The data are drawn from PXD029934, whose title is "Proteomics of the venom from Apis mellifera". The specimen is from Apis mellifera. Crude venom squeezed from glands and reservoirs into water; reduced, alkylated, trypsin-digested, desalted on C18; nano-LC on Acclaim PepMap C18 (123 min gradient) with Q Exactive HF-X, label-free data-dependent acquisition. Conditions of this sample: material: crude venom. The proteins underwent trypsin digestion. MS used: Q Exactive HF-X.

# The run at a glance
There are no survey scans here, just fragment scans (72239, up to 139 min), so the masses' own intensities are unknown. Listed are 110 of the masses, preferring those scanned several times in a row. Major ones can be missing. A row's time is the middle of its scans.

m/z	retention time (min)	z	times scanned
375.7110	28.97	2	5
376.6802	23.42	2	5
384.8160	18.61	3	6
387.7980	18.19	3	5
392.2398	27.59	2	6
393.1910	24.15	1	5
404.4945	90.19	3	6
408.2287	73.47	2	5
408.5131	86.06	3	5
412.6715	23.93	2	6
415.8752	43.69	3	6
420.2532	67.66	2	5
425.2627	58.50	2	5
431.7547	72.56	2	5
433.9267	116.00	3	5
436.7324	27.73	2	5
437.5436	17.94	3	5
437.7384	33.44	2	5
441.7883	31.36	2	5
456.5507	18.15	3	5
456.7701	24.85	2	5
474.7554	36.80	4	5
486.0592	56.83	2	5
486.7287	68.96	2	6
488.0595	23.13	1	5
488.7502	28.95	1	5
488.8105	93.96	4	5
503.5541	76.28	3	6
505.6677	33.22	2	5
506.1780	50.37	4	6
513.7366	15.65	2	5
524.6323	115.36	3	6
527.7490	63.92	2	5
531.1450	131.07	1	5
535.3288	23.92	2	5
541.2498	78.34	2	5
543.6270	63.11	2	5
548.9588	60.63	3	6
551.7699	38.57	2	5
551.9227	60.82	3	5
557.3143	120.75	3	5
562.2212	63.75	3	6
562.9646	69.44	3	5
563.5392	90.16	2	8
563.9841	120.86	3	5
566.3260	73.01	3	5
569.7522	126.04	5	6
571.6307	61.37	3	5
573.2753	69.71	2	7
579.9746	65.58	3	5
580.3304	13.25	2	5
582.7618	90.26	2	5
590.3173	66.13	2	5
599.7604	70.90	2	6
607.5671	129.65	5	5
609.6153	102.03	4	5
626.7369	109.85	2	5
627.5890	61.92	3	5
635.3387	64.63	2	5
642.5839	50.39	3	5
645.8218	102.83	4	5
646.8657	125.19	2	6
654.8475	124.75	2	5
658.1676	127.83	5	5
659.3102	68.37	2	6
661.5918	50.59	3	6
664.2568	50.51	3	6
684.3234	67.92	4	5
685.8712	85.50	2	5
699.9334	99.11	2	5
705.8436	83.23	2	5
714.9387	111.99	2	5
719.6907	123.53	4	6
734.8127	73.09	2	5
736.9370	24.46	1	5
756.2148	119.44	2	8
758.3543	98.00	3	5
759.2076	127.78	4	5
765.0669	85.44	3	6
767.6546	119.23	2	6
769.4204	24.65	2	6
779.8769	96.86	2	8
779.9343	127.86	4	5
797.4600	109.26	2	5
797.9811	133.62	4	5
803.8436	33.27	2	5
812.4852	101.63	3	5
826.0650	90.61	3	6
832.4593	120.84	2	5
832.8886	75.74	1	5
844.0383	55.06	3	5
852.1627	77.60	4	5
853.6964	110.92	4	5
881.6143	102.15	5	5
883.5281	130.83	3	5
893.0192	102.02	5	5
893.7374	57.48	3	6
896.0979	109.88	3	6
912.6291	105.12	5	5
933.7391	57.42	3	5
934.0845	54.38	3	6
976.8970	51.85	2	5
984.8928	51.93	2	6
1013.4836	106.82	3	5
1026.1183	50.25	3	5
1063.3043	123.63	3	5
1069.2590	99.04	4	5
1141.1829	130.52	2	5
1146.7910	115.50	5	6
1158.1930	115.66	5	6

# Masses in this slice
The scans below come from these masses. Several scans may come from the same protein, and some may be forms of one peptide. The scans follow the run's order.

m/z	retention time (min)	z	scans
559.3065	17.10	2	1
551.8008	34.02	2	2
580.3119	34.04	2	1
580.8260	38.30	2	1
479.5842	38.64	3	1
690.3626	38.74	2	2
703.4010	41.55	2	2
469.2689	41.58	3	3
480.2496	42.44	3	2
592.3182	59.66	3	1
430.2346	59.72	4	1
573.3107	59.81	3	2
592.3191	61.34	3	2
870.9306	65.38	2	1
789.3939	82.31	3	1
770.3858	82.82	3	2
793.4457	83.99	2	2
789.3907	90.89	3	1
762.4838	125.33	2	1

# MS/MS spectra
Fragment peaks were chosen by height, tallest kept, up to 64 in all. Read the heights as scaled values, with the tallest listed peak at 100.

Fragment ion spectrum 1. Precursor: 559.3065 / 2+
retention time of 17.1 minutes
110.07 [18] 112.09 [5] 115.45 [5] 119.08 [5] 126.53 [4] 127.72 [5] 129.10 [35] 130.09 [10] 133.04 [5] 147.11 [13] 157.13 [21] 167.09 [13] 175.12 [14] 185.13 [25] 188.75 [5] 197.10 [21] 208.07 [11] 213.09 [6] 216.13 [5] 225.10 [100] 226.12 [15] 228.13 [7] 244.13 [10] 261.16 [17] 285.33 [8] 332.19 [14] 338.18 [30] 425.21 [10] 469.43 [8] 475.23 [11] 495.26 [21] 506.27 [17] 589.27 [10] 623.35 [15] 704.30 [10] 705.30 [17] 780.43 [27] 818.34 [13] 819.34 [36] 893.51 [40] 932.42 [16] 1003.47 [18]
Match: SHLSVVYANK [99%]
Ion assignments: 147.11 y1 | 261.16 y2 | 332.19 y3 | 495.26 y4 | 780.43 y7 | 893.51 y8 | 225.10 b2 | 338.18 b3 | 425.21 b4 | 623.35 b6 | 129.10 y1-H2O | 130.09 y1-NH3 | 244.13 y2-NH3 | 506.27 b5-H2O | 197.10 a2 | 110.07 H immonium

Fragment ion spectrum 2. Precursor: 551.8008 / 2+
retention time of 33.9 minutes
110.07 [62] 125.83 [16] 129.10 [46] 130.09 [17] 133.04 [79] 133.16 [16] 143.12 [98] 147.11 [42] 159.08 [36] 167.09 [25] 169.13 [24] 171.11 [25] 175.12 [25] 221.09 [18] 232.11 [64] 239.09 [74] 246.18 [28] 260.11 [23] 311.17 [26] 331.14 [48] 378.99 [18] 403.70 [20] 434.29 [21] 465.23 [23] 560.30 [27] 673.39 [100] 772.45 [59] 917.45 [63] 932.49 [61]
Match: AVC[+57.0215]VLQGEVK [99%]
Ion assignments: 147.11 y1 | 246.18 y2 | 560.30 y5 | 673.39 y6 | 772.45 y7 | 932.49 y8 | 171.11 b2 | 331.14 b3 | 129.10 y1-H2O | 130.09 y1-NH3 | 143.12 a2 | 232.11 internal VC[+57.0215]-CO | 260.11 internal VC[+57.0215] | 133.04 C(cam) immonium

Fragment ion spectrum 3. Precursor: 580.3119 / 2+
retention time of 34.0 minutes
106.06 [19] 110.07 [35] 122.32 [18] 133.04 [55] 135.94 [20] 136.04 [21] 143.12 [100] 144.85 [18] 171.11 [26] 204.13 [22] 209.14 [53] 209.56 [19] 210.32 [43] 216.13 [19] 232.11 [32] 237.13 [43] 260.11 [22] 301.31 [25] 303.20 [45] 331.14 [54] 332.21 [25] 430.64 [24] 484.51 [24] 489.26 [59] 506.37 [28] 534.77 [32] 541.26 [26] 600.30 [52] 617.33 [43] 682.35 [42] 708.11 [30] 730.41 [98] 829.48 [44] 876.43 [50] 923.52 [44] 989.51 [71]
Match: unassigned

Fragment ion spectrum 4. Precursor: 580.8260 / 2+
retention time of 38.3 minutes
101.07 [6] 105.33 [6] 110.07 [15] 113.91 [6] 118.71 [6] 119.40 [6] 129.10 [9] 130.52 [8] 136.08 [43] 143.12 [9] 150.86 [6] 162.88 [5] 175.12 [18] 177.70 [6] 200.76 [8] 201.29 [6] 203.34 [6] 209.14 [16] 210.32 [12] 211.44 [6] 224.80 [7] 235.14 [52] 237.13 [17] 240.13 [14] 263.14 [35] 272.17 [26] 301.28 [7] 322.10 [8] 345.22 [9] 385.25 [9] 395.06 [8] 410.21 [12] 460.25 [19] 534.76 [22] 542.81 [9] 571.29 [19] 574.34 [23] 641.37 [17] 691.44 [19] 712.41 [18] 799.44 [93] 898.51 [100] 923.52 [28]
Match: VYVSAQQIPR [99%]
Ion assignments: 175.12 y1 | 272.17 y2 | 385.25 y3 | 641.37 y5 | 712.41 y6 | 799.44 y7 | 898.51 y8 | 263.14 b2 | 235.14 a2 | 101.07 Q immonium | 136.08 Y immonium

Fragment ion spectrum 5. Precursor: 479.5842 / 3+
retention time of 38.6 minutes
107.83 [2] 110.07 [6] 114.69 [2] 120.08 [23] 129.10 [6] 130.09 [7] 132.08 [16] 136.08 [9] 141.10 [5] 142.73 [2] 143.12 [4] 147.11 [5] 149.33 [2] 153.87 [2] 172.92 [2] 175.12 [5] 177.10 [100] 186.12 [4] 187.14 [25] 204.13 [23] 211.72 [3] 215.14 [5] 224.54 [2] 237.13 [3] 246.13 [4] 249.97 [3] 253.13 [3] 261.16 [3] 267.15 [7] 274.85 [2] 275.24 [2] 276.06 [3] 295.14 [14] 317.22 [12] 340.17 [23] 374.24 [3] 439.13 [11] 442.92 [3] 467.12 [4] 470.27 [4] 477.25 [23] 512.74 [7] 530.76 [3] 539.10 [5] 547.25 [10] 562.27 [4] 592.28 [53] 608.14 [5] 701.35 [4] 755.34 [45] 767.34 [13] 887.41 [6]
Match: TLVVHADPDD[+57.0215]LGK [35%]; TLVVHADPD[+57.0215]DLGK [35%]
The doubt is over which residue is modified.
Ion assignments for the leading candidate: 147.11 y1 | 204.13 y2 | 317.22 y3 | 701.35 y6 | 887.41 y8 | 512.74 y9(2+) | 562.27 y10(2+) | 215.14 b2 | 129.10 y1-H2O | 130.09 y1-NH3 | 186.12 y2-H2O | 187.14 a2 | 110.07 H immonium

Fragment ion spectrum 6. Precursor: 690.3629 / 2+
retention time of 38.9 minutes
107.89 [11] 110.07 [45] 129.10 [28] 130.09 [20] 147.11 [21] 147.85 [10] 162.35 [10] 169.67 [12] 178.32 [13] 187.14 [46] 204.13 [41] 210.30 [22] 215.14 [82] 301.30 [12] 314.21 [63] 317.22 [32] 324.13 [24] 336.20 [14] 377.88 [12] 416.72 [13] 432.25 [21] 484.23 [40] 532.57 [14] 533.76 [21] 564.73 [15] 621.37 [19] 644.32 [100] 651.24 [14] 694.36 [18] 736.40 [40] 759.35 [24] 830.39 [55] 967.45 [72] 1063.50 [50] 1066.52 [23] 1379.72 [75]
Match: TLVVHADPDDLGK [99%]
Ion assignments: 147.11 y1 | 204.13 y2 | 317.22 y3 | 432.25 y4 | 644.32 y6 | 759.35 y7 | 830.39 y8 | 967.45 y9 | 484.23 y9(2+) | 1066.52 y10 | 533.76 y10(2+) | 215.14 b2 | 314.21 b3 | 621.37 b6 | 736.40 b7 | 1063.50 b10 | 129.10 y1-H2O | 130.09 y1-NH3 | 187.14 a2 | 1379.72 p | 324.13 internal HAD | 336.20 internal VVH | 110.07 H immonium

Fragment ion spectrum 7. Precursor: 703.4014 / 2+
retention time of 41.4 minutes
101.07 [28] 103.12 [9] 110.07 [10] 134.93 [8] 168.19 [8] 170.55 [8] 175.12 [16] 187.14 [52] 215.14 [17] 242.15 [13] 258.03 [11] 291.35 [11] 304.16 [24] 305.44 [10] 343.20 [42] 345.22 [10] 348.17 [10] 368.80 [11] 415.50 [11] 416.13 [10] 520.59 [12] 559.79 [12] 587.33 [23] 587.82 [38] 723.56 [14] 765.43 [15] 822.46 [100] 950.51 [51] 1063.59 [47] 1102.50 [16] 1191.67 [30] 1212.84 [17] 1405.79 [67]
Match: TIQLQGPHSVIGR [99%]
Ion assignments: 175.12 y1 | 345.22 y3 | 765.43 y7 | 822.46 y8 | 950.51 y9 | 1063.59 y10 | 1191.67 y11 | 215.14 b2 | 343.20 b3 | 587.33 y11-H2O(2+) | 187.14 a2 | 1405.79 p | 242.15 internal IQ | 101.07 Q immonium | 110.07 H immonium

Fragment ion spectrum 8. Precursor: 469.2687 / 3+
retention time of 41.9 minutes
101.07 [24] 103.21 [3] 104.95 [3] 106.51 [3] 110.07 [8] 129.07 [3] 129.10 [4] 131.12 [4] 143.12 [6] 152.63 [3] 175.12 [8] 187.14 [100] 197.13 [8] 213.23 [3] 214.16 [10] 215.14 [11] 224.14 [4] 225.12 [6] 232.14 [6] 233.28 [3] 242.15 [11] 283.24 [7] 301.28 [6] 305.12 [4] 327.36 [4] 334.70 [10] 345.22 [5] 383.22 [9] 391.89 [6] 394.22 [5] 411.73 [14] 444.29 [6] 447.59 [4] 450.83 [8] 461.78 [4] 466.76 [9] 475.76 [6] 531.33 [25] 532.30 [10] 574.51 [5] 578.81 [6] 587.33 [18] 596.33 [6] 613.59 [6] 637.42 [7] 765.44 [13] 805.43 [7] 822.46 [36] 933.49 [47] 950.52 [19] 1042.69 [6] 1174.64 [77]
The same neutral mass as scan 7, at another charge. The peaks in common include scan 7's b2, y1, y3, y7, y8 and y9.
Match: TIQLQGPHSVIGR [99%]
Ion assignments: 175.12 y1 | 232.14 y2 | 345.22 y3 | 444.29 y4 | 531.33 y5 | 334.70 y6(2+) | 765.44 y7 | 383.22 y7(2+) | 822.46 y8 | 411.73 y8(2+) | 950.52 y9 | 475.76 y9(2+) | 532.30 y10(2+) | 596.33 y11(2+) | 215.14 b2 | 805.43 y8-NH3 | 933.49 y9-NH3 | 466.76 y9-H2O(2+) | 587.33 y11-H2O(2+) | 197.13 b2-H2O | 187.14 a2 | 214.16 internal IQ-CO | 242.15 internal IQ | 101.07 Q immonium | 110.07 H immonium

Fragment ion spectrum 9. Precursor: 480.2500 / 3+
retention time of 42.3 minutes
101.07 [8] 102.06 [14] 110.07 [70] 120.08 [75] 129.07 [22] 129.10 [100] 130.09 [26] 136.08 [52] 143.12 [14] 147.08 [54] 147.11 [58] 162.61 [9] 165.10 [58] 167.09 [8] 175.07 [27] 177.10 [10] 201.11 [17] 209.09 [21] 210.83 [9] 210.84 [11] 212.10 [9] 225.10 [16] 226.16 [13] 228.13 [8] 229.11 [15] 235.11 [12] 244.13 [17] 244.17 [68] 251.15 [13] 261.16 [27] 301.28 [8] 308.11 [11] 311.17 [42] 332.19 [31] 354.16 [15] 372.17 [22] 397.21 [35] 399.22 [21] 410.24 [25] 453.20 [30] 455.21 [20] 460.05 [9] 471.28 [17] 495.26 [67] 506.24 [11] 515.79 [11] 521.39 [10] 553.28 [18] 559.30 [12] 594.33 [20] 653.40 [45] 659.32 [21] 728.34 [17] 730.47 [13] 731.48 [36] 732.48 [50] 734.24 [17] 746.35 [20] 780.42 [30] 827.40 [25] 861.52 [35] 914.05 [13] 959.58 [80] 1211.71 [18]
Against scan 1, this peptide measures about 321.13 Da heavier. The peaks in common include that scan's y1, y2, y3, y4 and y7. Moved by the same mass: that scan's b3 to 659.32 (b6 here), b4 to 746.35 (b7 here).
Match: SSFSHLSVVYANK [99%]
Ion assignments: 147.11 y1 | 261.16 y2 | 332.19 y3 | 495.26 y4 | 594.33 y5 | 780.42 y7 | 515.79 y9(2+) | 559.30 y10(2+) | 175.07 b2 | 659.32 b6 | 746.35 b7 | 129.10 y1-H2O | 130.09 y1-NH3 | 244.13 y2-NH3 | 728.34 b7-H2O | 827.40 b8-H2O | 147.08 a2 | 354.16 internal FSH-H2O | 372.17 internal FSH | 110.07 H immonium | 120.08 F immonium | 136.08 Y immonium

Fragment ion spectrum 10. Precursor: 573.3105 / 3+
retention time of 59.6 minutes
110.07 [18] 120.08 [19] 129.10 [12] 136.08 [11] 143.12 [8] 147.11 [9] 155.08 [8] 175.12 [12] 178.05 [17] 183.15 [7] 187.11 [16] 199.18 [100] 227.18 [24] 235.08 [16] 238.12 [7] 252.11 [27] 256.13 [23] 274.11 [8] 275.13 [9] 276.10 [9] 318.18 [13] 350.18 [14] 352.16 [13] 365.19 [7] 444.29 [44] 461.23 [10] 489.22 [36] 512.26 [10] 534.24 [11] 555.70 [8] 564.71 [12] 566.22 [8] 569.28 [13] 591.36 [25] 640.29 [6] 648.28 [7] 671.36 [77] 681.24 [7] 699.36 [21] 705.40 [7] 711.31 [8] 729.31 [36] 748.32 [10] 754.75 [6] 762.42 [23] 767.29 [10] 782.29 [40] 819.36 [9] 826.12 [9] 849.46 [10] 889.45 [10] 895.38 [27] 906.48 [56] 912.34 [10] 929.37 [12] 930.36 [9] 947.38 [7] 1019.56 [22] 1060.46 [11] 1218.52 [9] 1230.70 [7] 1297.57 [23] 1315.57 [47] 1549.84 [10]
Match: DVHHPLLGSGNFGVIR [99%]
Ion assignments: 175.12 y1 | 444.29 y4 | 591.36 y5 | 705.40 y6 | 762.42 y7 | 849.46 y8 | 906.48 y9 | 1019.56 y10 | 352.16 b3 | 489.22 b4 | 699.36 b6 | 350.18 b6(2+) | 889.45 y9-NH3 | 187.11 a2 | 461.23 a4 | 671.36 a6 | 110.07 H immonium | 120.08 F immonium

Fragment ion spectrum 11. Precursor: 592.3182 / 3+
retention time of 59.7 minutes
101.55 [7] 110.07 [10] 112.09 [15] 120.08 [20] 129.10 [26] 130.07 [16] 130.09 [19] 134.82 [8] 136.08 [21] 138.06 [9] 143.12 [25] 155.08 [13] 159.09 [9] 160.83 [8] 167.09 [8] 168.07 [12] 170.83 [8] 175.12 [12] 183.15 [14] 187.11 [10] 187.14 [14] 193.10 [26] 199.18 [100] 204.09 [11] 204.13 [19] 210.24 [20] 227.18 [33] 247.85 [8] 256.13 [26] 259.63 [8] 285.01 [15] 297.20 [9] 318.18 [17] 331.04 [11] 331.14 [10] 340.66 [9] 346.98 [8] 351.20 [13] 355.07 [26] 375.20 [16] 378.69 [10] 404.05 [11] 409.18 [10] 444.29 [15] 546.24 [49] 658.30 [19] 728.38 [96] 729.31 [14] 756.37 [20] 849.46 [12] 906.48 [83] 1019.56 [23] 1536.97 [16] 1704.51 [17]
Match: DVH[+57.0215]HPLLGSGNFGVIR [15%]; [+57.0215]-DVHHPLLGSGNFGVIR [15%]; D[+57.0215]VHHPLLGSGNFGVIR [5%]
The doubt is over which residue is modified.
Ion assignments for the leading candidate: 175.12 y1 | 444.29 y4 | 849.46 y8 | 906.48 y9 | 1019.56 y10 | 409.18 b3 | 546.24 b4 | 756.37 b6 | 378.69 b6(2+) | 187.11 a2 | 728.38 a6 | 110.07 H immonium | 112.09 R-NH3 immonium | 120.08 F immonium

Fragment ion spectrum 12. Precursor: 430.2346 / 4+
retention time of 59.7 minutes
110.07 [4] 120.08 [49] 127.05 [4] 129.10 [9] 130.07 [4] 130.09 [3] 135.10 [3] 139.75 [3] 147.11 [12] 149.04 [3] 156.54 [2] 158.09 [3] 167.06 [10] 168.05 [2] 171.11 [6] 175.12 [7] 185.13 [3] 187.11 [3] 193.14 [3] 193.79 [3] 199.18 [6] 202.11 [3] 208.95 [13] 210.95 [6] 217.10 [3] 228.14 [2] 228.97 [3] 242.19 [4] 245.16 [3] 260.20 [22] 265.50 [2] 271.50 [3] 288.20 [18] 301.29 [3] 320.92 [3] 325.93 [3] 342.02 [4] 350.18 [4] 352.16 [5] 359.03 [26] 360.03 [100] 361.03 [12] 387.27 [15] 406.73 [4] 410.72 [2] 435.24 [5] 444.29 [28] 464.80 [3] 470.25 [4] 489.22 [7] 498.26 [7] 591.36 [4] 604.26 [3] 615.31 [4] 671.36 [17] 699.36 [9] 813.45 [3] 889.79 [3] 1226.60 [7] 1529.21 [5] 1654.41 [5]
The same neutral mass as scan 10, in a different charge state and at about the same time. The peaks in common include scan 10's b3, b4, b6, b6(2+), y1, y4 and y5.
Match: DVHHPLLGSGNFGVIR [99%]
Ion assignments: 175.12 y1 | 288.20 y2 | 387.27 y3 | 444.29 y4 | 591.36 y5 | 352.16 b3 | 489.22 b4 | 699.36 b6 | 350.18 b6(2+) | 406.73 b7(2+) | 435.24 b8(2+) | 158.09 y1-NH3 | 498.26 b10-H2O(2+) | 187.11 a2 | 671.36 a6 | 110.07 H immonium | 120.08 F immonium

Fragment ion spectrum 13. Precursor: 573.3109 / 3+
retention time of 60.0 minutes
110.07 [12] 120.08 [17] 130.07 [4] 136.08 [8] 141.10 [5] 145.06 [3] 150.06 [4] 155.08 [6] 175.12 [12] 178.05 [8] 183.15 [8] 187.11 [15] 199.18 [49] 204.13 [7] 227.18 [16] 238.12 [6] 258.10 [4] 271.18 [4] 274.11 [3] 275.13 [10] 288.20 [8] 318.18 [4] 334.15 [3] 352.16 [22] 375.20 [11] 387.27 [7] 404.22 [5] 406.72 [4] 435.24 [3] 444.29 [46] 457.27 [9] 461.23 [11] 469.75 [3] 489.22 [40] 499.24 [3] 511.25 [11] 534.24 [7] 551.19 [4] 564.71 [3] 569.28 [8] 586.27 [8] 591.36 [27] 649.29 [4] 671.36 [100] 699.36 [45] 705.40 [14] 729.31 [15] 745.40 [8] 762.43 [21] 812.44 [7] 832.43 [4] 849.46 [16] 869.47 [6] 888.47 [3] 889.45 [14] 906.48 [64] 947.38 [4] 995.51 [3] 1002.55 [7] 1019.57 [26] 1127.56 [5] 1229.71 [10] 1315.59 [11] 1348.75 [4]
Same precursor as scan 10 and at about the same time. Recurring here: that scan's y1, y4, y5, y6, y7, y8, y9 and y10.
Match: DVHHPLLGSGNFGVIR [99%]
Ion assignments: 175.12 y1 | 288.20 y2 | 387.27 y3 | 444.29 y4 | 591.36 y5 | 705.40 y6 | 762.43 y7 | 849.46 y8 | 906.48 y9 | 1019.57 y10 | 1229.71 y12 | 352.16 b3 | 489.22 b4 | 586.27 b5 | 699.36 b6 | 812.44 b7 | 406.72 b7(2+) | 869.47 b8 | 435.24 b8(2+) | 1127.56 b11 | 271.18 y2-NH3 | 745.40 y7-NH3 | 832.43 y8-NH3 | 888.47 y9-H2O | 889.45 y9-NH3 | 1002.55 y10-NH3 | 1348.75 y13-H2O | 334.15 b3-H2O | 469.75 b9-H2O(2+) | 995.51 b10-H2O | 187.11 a2 | 461.23 a4 | 671.36 a6 | 145.06 internal GS | 199.18 internal LL-CO | 227.18 internal LL | 275.13 internal HH | 110.07 H immonium | 120.08 F immonium

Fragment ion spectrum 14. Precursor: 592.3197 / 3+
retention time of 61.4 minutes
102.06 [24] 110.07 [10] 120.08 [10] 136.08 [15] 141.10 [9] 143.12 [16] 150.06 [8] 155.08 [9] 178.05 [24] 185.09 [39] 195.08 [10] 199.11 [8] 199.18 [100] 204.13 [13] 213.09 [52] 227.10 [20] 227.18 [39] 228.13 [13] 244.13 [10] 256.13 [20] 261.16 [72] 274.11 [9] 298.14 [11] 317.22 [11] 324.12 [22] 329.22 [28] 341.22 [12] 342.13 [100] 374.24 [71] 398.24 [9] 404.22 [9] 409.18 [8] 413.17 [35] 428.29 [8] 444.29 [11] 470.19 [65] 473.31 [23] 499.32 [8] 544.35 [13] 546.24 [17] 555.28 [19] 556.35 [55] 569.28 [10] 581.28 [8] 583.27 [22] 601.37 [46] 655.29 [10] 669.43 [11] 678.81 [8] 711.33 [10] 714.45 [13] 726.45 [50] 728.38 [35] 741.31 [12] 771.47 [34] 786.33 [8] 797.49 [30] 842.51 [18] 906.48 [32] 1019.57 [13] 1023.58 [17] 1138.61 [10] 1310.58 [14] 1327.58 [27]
Match: DVH[+57.0215]HPLLGSGNFGVIR [25%]; D[+57.0215]VHHPLLGSGNFGVIR [10%]
The doubt is over which residue is modified.
Ion assignments for the leading candidate: 444.29 y4 | 906.48 y9 | 1019.57 y10 | 409.18 b3 | 546.24 b4 | 110.07 H immonium | 120.08 F immonium

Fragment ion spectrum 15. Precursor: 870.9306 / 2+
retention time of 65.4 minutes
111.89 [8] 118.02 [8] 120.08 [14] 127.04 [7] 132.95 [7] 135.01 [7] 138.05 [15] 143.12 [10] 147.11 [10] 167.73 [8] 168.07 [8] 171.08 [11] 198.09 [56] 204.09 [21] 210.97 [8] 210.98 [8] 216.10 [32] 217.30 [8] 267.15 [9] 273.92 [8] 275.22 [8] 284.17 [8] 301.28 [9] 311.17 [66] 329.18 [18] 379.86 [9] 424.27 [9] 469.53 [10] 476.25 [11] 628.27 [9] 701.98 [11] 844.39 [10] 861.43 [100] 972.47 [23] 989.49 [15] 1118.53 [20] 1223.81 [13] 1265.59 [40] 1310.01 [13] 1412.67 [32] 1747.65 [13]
Match: [+57.0215]-GTIFFEQPESTNSVK [70%]
Ion assignments: 147.11 y1 | 861.43 y8 | 989.49 y9 | 1118.53 y10 | 1265.59 y11 | 1412.67 y12 | 216.10 b2 | 329.18 b3 | 476.25 b4 | 844.39 y8-NH3 | 972.47 y9-NH3 | 198.09 b2-H2O | 311.17 b3-H2O | 120.08 F immonium

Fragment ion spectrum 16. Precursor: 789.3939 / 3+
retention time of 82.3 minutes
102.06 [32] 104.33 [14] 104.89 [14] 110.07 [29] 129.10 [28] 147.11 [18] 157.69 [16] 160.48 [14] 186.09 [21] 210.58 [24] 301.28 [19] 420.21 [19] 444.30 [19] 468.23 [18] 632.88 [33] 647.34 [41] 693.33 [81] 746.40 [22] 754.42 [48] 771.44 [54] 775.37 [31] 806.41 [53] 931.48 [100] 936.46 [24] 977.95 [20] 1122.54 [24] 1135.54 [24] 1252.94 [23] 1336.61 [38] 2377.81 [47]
Match: HVGDLGNIEADASGVANVNITD[+57.0215]K [40%]
Ion assignments: 147.11 y1 | 420.21 y3 | 647.34 y5 | 746.40 y6 | 931.48 y8 | 693.33 b7 | 806.41 b8 | 468.23 b9(2+) | 1336.61 b14 | 129.10 y1-H2O | 186.09 internal AN | 102.06 E immonium | 110.07 H immonium

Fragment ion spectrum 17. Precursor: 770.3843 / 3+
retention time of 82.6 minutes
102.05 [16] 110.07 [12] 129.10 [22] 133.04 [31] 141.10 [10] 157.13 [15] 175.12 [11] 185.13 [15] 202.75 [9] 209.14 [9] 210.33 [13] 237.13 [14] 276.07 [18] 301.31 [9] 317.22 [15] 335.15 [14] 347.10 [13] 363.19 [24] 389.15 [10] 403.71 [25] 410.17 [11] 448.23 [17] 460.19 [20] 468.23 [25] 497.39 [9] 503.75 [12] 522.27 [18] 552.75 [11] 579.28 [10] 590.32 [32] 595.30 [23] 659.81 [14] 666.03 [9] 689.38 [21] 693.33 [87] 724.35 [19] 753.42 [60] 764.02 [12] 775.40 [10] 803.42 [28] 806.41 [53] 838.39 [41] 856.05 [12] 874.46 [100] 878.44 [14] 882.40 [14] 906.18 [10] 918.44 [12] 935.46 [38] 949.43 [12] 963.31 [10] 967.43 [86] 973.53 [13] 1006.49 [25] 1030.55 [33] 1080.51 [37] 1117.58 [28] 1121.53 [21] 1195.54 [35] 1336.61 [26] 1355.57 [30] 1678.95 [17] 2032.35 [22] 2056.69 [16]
Match: HVGDLGNIEADASGVANVNITDK [99%]
Ion assignments: 363.19 y3 | 590.32 y5 | 689.38 y6 | 803.42 y7 | 874.46 y8 | 973.53 y9 | 1030.55 y10 | 1117.58 y11 | 237.13 b2 | 522.27 b5 | 579.28 b6 | 693.33 b7 | 806.41 b8 | 403.71 b8(2+) | 935.46 b9 | 468.23 b9(2+) | 1006.49 b10 | 503.75 b10(2+) | 1121.53 b11 | 1336.61 b14 | 129.10 y1-H2O | 918.44 b9-NH3 | 552.75 b11-NH3(2+) | 659.81 b14-H2O(2+) | 209.14 a2 | 102.05 E immonium | 110.07 H immonium

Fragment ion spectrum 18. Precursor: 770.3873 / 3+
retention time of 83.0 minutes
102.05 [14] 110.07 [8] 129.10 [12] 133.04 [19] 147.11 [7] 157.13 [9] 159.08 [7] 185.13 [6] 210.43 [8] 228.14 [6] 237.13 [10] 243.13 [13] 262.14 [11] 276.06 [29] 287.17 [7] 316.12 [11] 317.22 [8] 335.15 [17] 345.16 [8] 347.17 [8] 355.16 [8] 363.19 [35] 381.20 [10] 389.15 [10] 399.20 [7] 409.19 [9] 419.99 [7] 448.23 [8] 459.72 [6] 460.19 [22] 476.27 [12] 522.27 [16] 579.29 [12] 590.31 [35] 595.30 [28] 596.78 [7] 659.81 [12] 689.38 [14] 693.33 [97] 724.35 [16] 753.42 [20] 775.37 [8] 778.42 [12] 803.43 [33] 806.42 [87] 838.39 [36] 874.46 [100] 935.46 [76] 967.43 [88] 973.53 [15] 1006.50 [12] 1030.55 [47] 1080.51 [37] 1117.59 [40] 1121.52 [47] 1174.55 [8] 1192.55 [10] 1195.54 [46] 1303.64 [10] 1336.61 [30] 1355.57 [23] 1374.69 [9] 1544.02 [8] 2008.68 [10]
The same precursor as scan 17 and at about the same time. The peaks in common include that scan's y3, y5, y6, y7, y8, y9, y10 and y11.
Match: HVGDLGNIEADASGVANVNITDK [99%]
Ion assignments: 147.11 y1 | 262.14 y2 | 363.19 y3 | 476.27 y4 | 590.31 y5 | 689.38 y6 | 803.43 y7 | 874.46 y8 | 973.53 y9 | 1030.55 y10 | 1117.59 y11 | 1303.64 y13 | 1374.69 y14 | 237.13 b2 | 409.19 b4 | 522.27 b5 | 579.29 b6 | 693.33 b7 | 347.17 b7(2+) | 806.42 b8 | 935.46 b9 | 1006.50 b10 | 1121.52 b11 | 1192.55 b12 | 596.78 b12(2+) | 1336.61 b14 | 129.10 y1-H2O | 459.72 b9-NH3(2+) | 1174.55 b12-H2O | 659.81 b14-H2O(2+) | 778.42 a8 | 159.08 internal AS | 228.14 internal NI | 243.13 internal IE | 316.12 internal EAD | 399.20 internal ANVN | 102.05 E immonium | 110.07 H immonium

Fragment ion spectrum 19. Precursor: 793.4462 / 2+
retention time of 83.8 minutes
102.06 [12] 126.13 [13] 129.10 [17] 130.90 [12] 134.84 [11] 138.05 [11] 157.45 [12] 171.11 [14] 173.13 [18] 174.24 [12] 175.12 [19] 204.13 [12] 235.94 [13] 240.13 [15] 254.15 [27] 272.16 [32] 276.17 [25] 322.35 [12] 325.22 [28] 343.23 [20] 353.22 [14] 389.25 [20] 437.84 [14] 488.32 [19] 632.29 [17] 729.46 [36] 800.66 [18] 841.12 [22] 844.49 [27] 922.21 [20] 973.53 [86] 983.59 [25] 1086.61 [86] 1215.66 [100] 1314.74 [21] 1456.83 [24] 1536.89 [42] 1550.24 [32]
Match: LGTVEIEDQIVITR [75%]
Ion assignments: 175.12 y1 | 276.17 y2 | 389.25 y3 | 488.32 y4 | 729.46 y6 | 844.49 y7 | 973.53 y8 | 1086.61 y9 | 1215.66 y10 | 171.11 b2 | 272.16 b3 | 254.15 b3-H2O | 353.22 b4-H2O | 102.06 E immonium

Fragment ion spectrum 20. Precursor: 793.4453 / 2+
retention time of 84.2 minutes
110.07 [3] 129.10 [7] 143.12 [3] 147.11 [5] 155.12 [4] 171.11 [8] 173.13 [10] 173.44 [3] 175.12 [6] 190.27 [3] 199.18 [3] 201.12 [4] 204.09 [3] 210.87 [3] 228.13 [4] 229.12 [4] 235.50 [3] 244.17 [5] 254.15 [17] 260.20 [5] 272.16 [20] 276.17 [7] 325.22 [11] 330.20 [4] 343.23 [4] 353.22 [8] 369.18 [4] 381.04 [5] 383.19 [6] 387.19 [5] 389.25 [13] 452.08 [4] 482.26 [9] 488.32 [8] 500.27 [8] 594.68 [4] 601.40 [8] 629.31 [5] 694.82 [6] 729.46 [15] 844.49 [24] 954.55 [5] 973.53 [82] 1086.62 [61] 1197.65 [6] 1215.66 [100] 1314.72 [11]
Match: LGTVEIEDQIVITR [75%]
Ion assignments: 175.12 y1 | 276.17 y2 | 389.25 y3 | 488.32 y4 | 601.40 y5 | 729.46 y6 | 844.49 y7 | 973.53 y8 | 1086.62 y9 | 1215.66 y10 | 1314.72 y11 | 171.11 b2 | 272.16 b3 | 500.27 b5 | 1197.65 b11 | 254.15 b3-H2O | 353.22 b4-H2O | 482.26 b5-H2O | 143.12 a2 | 244.17 a3 | 173.13 internal TV-CO | 201.12 internal TV | 229.12 internal VE | 387.19 internal GTVE

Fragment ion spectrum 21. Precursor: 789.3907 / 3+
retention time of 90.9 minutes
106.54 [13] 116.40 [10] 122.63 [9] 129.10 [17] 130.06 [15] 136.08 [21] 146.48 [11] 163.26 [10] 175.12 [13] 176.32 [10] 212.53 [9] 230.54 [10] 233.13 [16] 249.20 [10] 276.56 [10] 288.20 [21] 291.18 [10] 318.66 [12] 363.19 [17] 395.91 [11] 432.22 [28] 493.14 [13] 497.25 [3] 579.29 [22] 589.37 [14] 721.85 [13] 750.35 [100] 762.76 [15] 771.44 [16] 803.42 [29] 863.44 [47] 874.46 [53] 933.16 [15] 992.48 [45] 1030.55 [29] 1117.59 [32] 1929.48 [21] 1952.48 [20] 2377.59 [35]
Match: [+57.0215]-HVGDLGNIEADASGVANVNITDK [20%]; H[+57.0215]VGDLGNIEADASGVANVNITDK [10%]; HVGD[+57.0215]LGNIEADASGVANVNITDK [5%]
The doubt is over which residue is modified.
Ion assignments for the leading candidate: 363.19 y3 | 803.42 y7 | 874.46 y8 | 1030.55 y10 | 1117.59 y11 | 579.29 b5 | 318.66 b6(2+) | 750.35 b7 | 863.44 b8 | 432.22 b8(2+) | 992.48 b9 | 129.10 y1-H2O

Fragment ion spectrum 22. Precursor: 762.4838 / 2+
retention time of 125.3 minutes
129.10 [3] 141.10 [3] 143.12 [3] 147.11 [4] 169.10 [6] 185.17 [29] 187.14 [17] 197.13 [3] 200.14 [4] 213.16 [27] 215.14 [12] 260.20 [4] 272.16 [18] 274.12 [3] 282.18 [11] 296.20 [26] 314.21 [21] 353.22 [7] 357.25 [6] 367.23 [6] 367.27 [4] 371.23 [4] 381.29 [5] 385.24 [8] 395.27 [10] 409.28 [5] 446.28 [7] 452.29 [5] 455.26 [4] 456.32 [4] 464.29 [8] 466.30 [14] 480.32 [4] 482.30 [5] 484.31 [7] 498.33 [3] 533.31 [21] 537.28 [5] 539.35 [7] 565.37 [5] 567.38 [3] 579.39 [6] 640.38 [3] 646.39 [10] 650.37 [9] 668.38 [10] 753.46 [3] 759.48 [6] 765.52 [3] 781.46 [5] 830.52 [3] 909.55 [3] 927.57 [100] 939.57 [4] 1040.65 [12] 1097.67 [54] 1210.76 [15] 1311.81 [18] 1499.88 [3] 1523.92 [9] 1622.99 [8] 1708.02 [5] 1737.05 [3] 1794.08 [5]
Match: VLTLGLPALISWIK [75%]
Ion assignments: 147.11 y1 | 260.20 y2 | 446.28 y3 | 533.31 y4 | 646.39 y5 | 759.48 y6 | 830.52 y7 | 927.57 y8 | 464.29 y8(2+) | 1040.65 y9 | 1097.67 y10 | 1210.76 y11 | 1311.81 y12 | 213.16 b2 | 314.21 b3 | 484.31 b5 | 129.10 y1-H2O | 909.55 y8-H2O | 296.20 b3-H2O | 409.28 b4-H2O | 466.30 b5-H2O | 579.39 b6-H2O | 185.17 a2 | 456.32 a5 | 141.10 internal PA-CO | 169.10 internal PA | 187.14 internal LT-CO | 197.13 internal LT-H2O | 215.14 internal LT | 272.16 internal TLG | 274.12 internal SW | 282.18 internal LPA | 385.24 internal LTLG | 395.27 internal LPAL | 482.30 internal PALIS | 668.38 internal PALISW

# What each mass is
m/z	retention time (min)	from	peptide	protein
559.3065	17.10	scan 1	SHLSVVYANK	Uncharacterized protein LOC100577847 isoform X1 (A0A7M7GBM8)
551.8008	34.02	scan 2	AVC[+57.0215]VLQGEVK	Superoxide dismutase [Cu-Zn] (A0A7M6UDS2)
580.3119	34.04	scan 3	unassigned	-
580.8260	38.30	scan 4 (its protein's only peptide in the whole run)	VYVSAQQIPR	Titin isoform X1 (A0A7M7GQX0) (rests on one peptide)
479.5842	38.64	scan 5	TLVVHADPDD[+57.0215]LGK (only a guess)	Superoxide dismutase [Cu-Zn] (A0A7M6UDS2), if the peptide is right
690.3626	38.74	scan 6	TLVVHADPDDLGK	Superoxide dismutase [Cu-Zn] (A0A7M6UDS2)
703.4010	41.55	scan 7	TIQLQGPHSVIGR	Superoxide dismutase [Cu-Zn] (A0A7M6UDS2)
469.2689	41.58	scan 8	TIQLQGPHSVIGR	Superoxide dismutase [Cu-Zn] (A0A7M6UDS2)
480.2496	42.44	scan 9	SSFSHLSVVYANK	Uncharacterized protein LOC100577847 isoform X1 (A0A7M7GBM8)
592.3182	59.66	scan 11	DVH[+57.0215]HPLLGSGNFGVIR (only a guess)	Uncharacterized protein LOC100577847 isoform X1 (A0A7M7GBM8), if the peptide is right
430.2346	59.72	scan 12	DVHHPLLGSGNFGVIR	Uncharacterized protein LOC100577847 isoform X1 (A0A7M7GBM8)
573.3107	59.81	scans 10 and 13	DVHHPLLGSGNFGVIR	Uncharacterized protein LOC100577847 isoform X1 (A0A7M7GBM8)
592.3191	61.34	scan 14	DVH[+57.0215]HPLLGSGNFGVIR (only a guess)	Uncharacterized protein LOC100577847 isoform X1 (A0A7M7GBM8), if the peptide is right
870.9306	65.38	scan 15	[+57.0215]-GTIFFEQPESTNSVK (uncertain)	Superoxide dismutase [Cu-Zn] (A0A7M6UDS2), if the peptide is right
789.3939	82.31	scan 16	HVGDLGNIEADASGVANVNITD[+57.0215]K (only a guess)	Superoxide dismutase [Cu-Zn] (A0A7M6UDS2), if the peptide is right
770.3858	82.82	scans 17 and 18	HVGDLGNIEADASGVANVNITDK	Superoxide dismutase [Cu-Zn] (A0A7M6UDS2)
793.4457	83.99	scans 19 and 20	LGTVEIEDQIVITR (uncertain)	-
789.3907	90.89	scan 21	[+57.0215]-HVGDLGNIEADASGVANVNITDK (only a guess)	Superoxide dismutase [Cu-Zn] (A0A7M6UDS2), if the peptide is right
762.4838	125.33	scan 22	VLTLGLPALISWIK (uncertain)	-

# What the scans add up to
- Scans 1, 9, 10, 12 and 13: 3 peptides of Uncharacterized protein LOC100577847 isoform X1 (100577847, A0A7M7GBM8). These scans cover residues 208-223 and 288-300 of its 376 residues. Scans 11 and 14 may belong here too.
- Scans 2, 6, 7, 8, 17 and 18: 4 peptides of Superoxide dismutase [Cu-Zn] (409398, A0A7M6UDS2). These scans cover residues 4-13 and 78-126 of its 152 residues. Scans 5, 15, 16 and 21 may belong here too.